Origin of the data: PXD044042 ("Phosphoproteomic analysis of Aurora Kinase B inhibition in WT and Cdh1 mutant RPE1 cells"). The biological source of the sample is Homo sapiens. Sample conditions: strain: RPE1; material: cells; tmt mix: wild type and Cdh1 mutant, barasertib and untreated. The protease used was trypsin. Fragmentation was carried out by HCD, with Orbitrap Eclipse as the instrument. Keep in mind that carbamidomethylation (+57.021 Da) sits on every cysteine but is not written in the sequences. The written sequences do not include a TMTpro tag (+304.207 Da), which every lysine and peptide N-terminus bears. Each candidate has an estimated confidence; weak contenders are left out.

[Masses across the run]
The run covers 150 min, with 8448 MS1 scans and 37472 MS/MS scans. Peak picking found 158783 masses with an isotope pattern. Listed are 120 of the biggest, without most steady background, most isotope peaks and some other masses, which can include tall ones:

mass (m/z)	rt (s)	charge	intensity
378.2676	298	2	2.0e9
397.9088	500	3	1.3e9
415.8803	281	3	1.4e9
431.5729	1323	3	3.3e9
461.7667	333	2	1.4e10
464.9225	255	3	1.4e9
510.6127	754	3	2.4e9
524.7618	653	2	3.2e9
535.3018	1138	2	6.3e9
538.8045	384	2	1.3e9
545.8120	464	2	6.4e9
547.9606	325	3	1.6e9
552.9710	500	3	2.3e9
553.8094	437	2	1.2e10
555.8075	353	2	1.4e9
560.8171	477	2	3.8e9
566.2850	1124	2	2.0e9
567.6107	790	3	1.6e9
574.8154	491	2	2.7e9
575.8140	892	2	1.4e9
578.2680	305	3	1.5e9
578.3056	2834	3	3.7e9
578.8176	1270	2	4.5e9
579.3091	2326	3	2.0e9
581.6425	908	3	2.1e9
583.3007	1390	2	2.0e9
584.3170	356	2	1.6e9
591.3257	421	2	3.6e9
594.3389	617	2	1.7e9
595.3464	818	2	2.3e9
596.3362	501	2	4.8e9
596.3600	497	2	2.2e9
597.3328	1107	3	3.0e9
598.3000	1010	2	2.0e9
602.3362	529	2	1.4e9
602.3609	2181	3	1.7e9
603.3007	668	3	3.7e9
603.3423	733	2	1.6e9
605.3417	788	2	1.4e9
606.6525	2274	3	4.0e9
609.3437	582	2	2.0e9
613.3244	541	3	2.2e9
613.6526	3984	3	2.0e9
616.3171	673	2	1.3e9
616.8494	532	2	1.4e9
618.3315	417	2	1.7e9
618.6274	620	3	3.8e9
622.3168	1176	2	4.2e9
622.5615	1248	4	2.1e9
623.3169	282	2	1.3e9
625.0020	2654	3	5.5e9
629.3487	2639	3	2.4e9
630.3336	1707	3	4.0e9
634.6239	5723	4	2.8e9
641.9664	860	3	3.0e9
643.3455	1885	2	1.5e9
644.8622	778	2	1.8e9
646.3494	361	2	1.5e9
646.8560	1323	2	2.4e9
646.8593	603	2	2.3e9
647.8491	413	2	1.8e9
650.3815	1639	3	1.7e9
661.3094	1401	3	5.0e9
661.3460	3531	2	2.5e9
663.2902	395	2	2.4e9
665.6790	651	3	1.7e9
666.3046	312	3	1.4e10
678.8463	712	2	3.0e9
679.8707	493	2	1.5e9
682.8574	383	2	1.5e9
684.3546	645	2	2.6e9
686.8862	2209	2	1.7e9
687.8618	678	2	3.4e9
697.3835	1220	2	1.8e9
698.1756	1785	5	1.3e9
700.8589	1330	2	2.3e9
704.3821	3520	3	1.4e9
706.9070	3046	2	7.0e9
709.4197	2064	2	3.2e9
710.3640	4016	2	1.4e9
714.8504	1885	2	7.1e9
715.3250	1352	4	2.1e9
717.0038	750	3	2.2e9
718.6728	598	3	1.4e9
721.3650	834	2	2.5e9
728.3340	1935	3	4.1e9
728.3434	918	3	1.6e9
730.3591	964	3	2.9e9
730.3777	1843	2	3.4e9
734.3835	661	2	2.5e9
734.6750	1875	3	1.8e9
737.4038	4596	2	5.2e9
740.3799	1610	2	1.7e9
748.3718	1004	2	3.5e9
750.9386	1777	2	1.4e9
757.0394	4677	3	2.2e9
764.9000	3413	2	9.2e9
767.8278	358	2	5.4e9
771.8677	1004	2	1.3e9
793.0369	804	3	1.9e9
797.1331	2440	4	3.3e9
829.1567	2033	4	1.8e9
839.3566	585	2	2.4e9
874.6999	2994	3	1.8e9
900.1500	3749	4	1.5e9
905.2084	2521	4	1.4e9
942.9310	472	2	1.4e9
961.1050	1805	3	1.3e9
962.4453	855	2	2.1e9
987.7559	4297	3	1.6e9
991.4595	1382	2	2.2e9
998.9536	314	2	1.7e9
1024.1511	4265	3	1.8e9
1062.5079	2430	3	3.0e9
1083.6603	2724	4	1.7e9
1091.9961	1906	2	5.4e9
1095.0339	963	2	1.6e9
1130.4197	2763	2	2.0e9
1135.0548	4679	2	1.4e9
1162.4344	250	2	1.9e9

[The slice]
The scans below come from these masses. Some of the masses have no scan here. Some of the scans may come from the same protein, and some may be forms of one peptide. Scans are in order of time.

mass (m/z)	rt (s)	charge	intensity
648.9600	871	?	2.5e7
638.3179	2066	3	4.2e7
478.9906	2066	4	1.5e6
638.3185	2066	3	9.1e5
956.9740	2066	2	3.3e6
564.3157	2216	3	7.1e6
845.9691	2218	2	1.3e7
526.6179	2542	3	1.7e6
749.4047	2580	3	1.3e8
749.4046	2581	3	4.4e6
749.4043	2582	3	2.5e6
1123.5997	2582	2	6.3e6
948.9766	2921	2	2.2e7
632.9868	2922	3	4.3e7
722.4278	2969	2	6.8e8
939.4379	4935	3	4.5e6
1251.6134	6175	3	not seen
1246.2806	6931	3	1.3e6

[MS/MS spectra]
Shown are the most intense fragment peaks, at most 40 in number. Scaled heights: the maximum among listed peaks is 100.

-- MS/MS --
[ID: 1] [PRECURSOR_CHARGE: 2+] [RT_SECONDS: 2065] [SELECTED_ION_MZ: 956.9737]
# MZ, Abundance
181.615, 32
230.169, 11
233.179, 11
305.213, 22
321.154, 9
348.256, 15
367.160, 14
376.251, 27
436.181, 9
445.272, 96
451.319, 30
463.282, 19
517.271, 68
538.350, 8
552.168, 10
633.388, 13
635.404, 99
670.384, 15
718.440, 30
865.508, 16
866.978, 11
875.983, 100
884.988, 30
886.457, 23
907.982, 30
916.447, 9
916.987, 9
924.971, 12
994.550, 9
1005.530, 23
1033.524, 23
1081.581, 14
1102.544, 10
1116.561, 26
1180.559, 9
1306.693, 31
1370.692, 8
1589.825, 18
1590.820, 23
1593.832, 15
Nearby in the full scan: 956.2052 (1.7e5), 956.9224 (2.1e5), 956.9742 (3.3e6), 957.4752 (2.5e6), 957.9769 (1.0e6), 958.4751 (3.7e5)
Fragment ions: 451.319 y1; 538.350 y2; 635.404 y3; 1370.692 y9; 376.251 b1; 718.440 y4-CH4SO; 865.508 y5-CH4SO; 994.550 y6-CH4SO; 1081.581 y7-CH4SO; 1306.693 y9-CH4SO; 445.272 b2-H3PO4; 670.384 b4-H3PO4; 886.457 b6-H3PO4; 1033.524 b7-H3PO4; 1180.559 b8-H3PO4; 348.256 a1; 907.982 parent-H3PO4(2+); 924.971 parent-CH4SO(2+); 305.213 intact tag
Ranking: {"AS(ph)PQSEFM(ox)PSK": "98%"}
Source protein: Anillin (ANLN, Q9NQW6)

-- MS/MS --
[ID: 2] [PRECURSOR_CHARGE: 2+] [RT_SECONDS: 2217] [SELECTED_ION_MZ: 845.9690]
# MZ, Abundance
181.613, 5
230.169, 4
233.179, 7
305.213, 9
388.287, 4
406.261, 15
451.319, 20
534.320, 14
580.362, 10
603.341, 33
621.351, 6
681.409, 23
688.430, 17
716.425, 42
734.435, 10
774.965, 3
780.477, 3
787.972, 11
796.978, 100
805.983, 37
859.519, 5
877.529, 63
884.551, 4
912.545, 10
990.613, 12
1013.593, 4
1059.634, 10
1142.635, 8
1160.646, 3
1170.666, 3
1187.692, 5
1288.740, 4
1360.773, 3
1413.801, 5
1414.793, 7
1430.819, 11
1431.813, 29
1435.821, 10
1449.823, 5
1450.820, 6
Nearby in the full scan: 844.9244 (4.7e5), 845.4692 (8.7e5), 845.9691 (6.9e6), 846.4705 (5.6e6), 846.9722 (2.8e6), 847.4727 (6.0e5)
Fragment ions: 451.319 y1; 580.362 y2; 681.409 y3; 780.477 y4; 877.529 y5; 990.613 y6; 406.261 b1; 534.320 b2; 859.519 y5-H2O; 1059.634 y7-H3PO4; 1187.692 y8-H3PO4; 603.341 b3-H3PO4; 716.425 b4-H3PO4; 912.545 b6-H3PO4; 1013.593 b7-H3PO4; 1142.635 b8-H3PO4; 796.978 parent-H3PO4(2+); 305.213 intact tag
Ranking: {"TQS(ph)LPVTEK": "99%"}
Source protein: Anillin (ANLN, Q9NQW6)

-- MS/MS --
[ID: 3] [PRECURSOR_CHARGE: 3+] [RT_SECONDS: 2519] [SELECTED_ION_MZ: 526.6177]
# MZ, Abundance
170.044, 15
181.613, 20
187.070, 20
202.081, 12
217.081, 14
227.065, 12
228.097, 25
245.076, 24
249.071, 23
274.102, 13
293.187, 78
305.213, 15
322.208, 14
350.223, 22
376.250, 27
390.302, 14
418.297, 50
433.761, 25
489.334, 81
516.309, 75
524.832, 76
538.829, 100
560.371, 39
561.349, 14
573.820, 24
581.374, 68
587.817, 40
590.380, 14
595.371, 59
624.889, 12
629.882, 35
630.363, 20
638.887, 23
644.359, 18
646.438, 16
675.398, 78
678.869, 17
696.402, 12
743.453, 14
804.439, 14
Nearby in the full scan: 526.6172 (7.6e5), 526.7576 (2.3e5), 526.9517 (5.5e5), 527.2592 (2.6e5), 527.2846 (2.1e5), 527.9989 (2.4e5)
Fragment ions: 376.250 b1; 587.817 b8(2+); 644.359 b9(2+); 187.070 y2-NH3; 274.102 y3-NH3; 516.309 b3-H3PO4; 433.761 b6-H3PO4(2+); 538.829 b8-H3PO4(2+); 595.371 b9-H3PO4(2+); 638.887 b10-H3PO4(2+); 678.869 b10-H2O(2+); 561.349 int PPRPL; 305.213 intact tag
Ranking: {"AAS(ph)PPRPLLSNA": "65%", "none of these": "35%"}
Source protein: Anillin (ANLN, Q9NQW6), if the peptide is right

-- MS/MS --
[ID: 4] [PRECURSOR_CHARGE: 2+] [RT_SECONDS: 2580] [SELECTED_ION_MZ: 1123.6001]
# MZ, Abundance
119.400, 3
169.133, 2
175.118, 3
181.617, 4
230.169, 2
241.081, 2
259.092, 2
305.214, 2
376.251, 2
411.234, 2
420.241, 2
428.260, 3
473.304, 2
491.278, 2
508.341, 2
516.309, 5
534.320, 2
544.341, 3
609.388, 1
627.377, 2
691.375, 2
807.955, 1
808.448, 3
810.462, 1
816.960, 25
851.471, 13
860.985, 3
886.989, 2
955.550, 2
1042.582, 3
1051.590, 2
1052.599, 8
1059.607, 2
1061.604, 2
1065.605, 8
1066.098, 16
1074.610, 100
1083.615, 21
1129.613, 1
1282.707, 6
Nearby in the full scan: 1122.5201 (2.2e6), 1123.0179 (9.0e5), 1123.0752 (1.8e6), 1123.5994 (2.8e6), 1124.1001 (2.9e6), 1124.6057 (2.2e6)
Fragment ions: 175.118 y1; 428.260 y4; 1282.707 y13; 816.960 y16(2+); 376.251 b1; 411.234 y4-NH3; 807.955 y16-H2O(2+); 808.448 y16-NH3(2+); 851.471 y17-H3PO4(2+); 886.989 y18-H3PO4(2+); 516.309 b3-H3PO4; 810.462 b14-H3PO4(2+); 860.985 b15-H3PO4(2+); 1074.610 parent-H3PO4(2+); 305.214 intact tag
Ranking: {"AAS(ph)PPRPLLSNASATPVGR": "85%", "none of these": "15%"}
Source protein: Anillin (ANLN, Q9NQW6)

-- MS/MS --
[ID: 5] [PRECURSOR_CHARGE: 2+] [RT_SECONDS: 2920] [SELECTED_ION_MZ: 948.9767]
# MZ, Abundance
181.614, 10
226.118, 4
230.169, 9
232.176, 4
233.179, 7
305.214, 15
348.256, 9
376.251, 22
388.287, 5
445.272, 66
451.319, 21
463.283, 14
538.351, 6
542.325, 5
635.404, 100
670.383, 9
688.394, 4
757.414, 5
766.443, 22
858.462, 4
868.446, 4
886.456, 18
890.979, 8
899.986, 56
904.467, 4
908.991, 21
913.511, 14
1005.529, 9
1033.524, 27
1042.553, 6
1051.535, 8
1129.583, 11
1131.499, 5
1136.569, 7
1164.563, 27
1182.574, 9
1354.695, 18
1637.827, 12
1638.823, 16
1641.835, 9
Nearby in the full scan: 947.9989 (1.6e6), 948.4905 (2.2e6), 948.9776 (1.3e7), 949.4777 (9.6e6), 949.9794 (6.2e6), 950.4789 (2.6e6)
Compared with scan 1, the neutral mass is about 15.99 Da lighter. Shared peaks include scan 1's b1, y1, y2 and y3. Moved by the same mass: that scan's y9 to 1354.695.
Fragment ions: 451.319 y1; 538.351 y2; 635.404 y3; 766.443 y4; 913.511 y5; 1042.553 y6; 1129.583 y7; 1354.695 y9; 376.251 b1; 1131.499 b7; 445.272 b2-H3PO4; 542.325 b3-H3PO4; 670.383 b4-H3PO4; 757.414 b5-H3PO4; 886.456 b6-H3PO4; 1033.524 b7-H3PO4; 1164.563 b8-H3PO4; 348.256 a1; 899.986 parent-H3PO4(2+); 226.118 int PQ; 305.214 intact tag
Ranking: {"AS(ph)PQSEFMPSK": "99%"}
Source protein: Anillin (ANLN, Q9NQW6)

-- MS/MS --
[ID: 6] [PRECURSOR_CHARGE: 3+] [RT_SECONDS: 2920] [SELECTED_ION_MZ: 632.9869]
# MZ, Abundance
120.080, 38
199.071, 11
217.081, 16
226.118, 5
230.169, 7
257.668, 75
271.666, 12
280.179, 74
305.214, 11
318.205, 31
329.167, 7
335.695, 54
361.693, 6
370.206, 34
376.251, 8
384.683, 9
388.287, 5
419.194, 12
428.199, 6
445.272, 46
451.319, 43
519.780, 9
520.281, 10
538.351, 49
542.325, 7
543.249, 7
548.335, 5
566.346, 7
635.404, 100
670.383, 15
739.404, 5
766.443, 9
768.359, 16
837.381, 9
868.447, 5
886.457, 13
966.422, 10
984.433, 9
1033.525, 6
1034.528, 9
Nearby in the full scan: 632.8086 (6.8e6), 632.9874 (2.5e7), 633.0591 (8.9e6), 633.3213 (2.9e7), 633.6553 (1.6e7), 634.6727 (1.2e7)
Same neutral mass as scan 5, at another charge and at about the same time. Shared peaks include that scan's b1, y1, y2, y3 and y4.
Fragment ions: 451.319 y1; 538.351 y2; 635.404 y3; 318.205 y3(2+); 766.443 y4; 376.251 b1; 543.249 b2; 768.359 b4; 984.433 b6; 445.272 b2-H3PO4; 542.325 b3-H3PO4; 670.383 b4-H3PO4; 837.381 b5-H2O; 886.457 b6-H3PO4; 966.422 b6-H2O; 1033.525 b7-H3PO4; 199.071 int SE-H2O; 217.081 int SE; 226.118 int PQ; 120.080 Imm-F; 305.214 intact tag
Ranking: {"AS(ph)PQSEFMPSK": "99%"}
Source protein: Anillin (ANLN, Q9NQW6)

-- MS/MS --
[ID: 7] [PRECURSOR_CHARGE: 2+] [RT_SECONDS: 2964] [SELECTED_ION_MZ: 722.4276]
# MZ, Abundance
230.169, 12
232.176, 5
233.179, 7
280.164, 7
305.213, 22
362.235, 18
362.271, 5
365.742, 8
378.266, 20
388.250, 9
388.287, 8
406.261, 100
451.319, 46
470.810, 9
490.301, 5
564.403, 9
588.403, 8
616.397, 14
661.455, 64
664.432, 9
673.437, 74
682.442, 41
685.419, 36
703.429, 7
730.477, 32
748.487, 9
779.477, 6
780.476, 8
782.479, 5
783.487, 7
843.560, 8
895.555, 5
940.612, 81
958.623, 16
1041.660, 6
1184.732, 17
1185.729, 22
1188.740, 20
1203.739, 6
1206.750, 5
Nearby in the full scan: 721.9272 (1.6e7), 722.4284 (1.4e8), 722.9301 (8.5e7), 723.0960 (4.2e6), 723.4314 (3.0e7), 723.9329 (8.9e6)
Fragment ions: 451.319 y1; 564.403 y2; 661.455 y3; 406.261 b1; 616.397 b3; 730.477 y4-H3PO4; 365.742 y4-H3PO4(2+); 843.560 y5-H3PO4; 940.612 y6-H3PO4; 470.810 y6-H3PO4(2+); 685.419 b4-H3PO4; 782.479 b5-H3PO4; 895.555 b6-H3PO4; 378.266 a1; 588.403 a3; 673.437 parent-H3PO4(2+); 305.213 intact tag
Ranking: {"TPIS(ph)PLK": "95%"}
Source protein: Anillin (ANLN, Q9NQW6) (or a close relative)

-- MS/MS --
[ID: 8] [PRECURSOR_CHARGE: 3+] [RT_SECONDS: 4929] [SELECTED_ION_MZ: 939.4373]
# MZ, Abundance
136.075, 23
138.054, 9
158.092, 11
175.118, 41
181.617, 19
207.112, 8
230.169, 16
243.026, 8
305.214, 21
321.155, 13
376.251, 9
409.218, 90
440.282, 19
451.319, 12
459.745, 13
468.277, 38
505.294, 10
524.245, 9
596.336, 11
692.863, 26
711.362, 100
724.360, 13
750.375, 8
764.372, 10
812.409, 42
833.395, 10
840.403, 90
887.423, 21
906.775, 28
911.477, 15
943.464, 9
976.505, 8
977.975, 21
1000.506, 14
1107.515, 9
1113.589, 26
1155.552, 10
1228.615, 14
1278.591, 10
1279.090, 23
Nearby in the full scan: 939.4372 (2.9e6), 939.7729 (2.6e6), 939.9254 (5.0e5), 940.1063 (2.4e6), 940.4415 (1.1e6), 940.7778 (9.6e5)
Fragment ions: 175.118 y1; 409.218 y3; 524.245 y4; 724.360 y6; 887.423 y7; 1000.506 y8; 1113.589 y9; 1228.615 y10; 692.863 y11(2+); 750.375 y12(2+); 943.464 y16(2+); 376.251 b1; 505.294 b2; 764.372 b5; 158.092 y1-NH3; 321.155 y2-NH3; 977.975 y17-H3PO4(2+); 1107.515 y20-H3PO4(2+); 833.395 b6-H3PO4; 1155.552 b19-H3PO4(2+); 906.775 parent-H3PO4(3+); 136.075 Imm-Y; 305.214 intact tag
Ranking: {"AESGDS(ph)LGSEDRDLLYSIDAYR": "98%"}
Source protein: Anillin (ANLN, Q9NQW6)

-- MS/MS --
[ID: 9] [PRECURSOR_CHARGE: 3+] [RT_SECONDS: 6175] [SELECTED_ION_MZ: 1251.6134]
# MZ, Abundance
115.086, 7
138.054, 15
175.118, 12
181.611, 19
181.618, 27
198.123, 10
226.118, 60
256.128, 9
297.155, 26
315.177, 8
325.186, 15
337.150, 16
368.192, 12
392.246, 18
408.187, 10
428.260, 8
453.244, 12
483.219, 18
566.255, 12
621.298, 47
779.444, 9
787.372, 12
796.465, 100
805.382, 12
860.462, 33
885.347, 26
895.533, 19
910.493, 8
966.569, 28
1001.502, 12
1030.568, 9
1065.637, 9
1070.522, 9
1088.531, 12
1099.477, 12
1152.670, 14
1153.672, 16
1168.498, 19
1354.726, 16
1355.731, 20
Fragment ions: 175.118 y1; 860.462 y8; 1030.568 y10; 392.246 b1; 1099.477 b7; 315.177 y3-CH4SO; 428.260 y4-CH4SO; 796.465 y8-CH4SO; 895.533 y9-CH4SO; 966.569 y10-CH4SO; 1065.637 y11-CH4SO; 1152.670 y12-CH4SO; 1354.726 y14-CH4SO; 621.298 b3-H3PO4; 805.382 b5-H3PO4; 885.347 b5-H2O; 1001.502 b7-H3PO4; 1088.531 b8-H3PO4; 1168.498 b8-H2O; 256.128 int PAS; 297.155 int PQA; 325.186 int PQV; 368.192 int PQAA; 453.244 int PQVQ; 483.219 int PQAAD; 1153.672 y12-CH4SO isotope; 1355.731 y14-CH4SO isotope
Ranking: {"SCS(ph)PSPVSPQVQPQAADTISDSVAVPASLLGM(ox)R": "85%", "none of these": "15%"}
Source protein: Anillin (ANLN, Q9NQW6)

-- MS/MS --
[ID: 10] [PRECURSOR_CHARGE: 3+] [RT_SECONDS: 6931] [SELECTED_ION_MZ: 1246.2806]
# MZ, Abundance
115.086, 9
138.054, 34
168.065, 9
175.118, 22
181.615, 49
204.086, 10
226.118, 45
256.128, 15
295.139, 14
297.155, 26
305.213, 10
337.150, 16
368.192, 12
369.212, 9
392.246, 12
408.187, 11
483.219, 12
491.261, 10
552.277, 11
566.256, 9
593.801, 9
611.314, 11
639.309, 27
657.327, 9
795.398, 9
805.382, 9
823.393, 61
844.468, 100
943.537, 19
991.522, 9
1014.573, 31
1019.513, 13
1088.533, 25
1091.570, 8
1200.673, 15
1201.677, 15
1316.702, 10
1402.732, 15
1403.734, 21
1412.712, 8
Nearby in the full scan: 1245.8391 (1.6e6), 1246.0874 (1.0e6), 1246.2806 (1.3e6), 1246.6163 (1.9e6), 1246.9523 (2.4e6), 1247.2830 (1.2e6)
Compared with scan 9, this peptide measures about 16.00 Da lighter. Recurring here: that scan's b1 and y1. Shifted by that mass: scan 9's y8 to 844.468, y10 to 1014.573.
Fragment ions: 175.118 y1; 844.468 y8; 943.537 y9; 1014.573 y10; 1200.673 y12; 1402.732 y14; 392.246 b1; 552.277 b2; 639.309 b3; 823.393 b5; 1019.513 b7; 805.382 b5-H2O; 1088.533 b8-H3PO4; 1412.712 b11-H3PO4; 611.314 a3; 795.398 a5; 991.522 a7; 226.118 int PQ; 256.128 int PAS; 297.155 int PQA; 368.192 int PQAA; 369.212 int PASL; 483.219 int PQAAD; 305.213 intact tag; 1201.677 y12 isotope; 1403.734 y14 isotope
Ranking: {"SCSPSPVS(ph)PQVQPQAADTISDSVAVPASLLGMR": "90%"}
Source protein: Anillin (ANLN, Q9NQW6)

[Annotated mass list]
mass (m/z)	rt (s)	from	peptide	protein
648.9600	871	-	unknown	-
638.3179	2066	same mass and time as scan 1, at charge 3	AS(ph)PQSEFM(ox)PSK	ANLN
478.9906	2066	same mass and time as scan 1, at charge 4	AS(ph)PQSEFM(ox)PSK	ANLN
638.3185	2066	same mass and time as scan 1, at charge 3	AS(ph)PQSEFM(ox)PSK	ANLN
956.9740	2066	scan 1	AS(ph)PQSEFM(ox)PSK	ANLN
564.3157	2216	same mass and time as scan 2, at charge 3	TQS(ph)LPVTEK	ANLN
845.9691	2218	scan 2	TQS(ph)LPVTEK	ANLN
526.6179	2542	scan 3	AAS(ph)PPRPLLSNA (uncertain)	ANLN, if the peptide is right
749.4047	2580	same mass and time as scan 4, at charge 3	AAS(ph)PPRPLLSNASATPVGR	ANLN
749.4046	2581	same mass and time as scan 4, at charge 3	AAS(ph)PPRPLLSNASATPVGR	ANLN
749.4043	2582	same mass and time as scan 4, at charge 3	AAS(ph)PPRPLLSNASATPVGR	ANLN
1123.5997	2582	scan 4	AAS(ph)PPRPLLSNASATPVGR	ANLN
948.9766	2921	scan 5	AS(ph)PQSEFMPSK	ANLN
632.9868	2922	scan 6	AS(ph)PQSEFMPSK	ANLN
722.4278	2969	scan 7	TPIS(ph)PLK	ANLN (or a close relative)
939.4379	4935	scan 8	AESGDS(ph)LGSEDRDLLYSIDAYR	ANLN
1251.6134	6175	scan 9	SCS(ph)PSPVSPQVQPQAADTISDSVAVPASLLGM(ox)R	ANLN
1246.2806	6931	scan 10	SCSPSPVS(ph)PQVQPQAADTISDSVAVPASLLGMR	ANLN

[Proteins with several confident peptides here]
- Scans 1, 2, 4, 5, 6, 7, 8, 9 and 10: 6 peptides of Anillin (ANLN, Q9NQW6). These scans cover residues 95-127, 180-198, 320-326, 483-491, 656-677 and 791-801 of its 1124 residues. 1 of the peptides could also come from a close relative. Scan 3 may belong here too.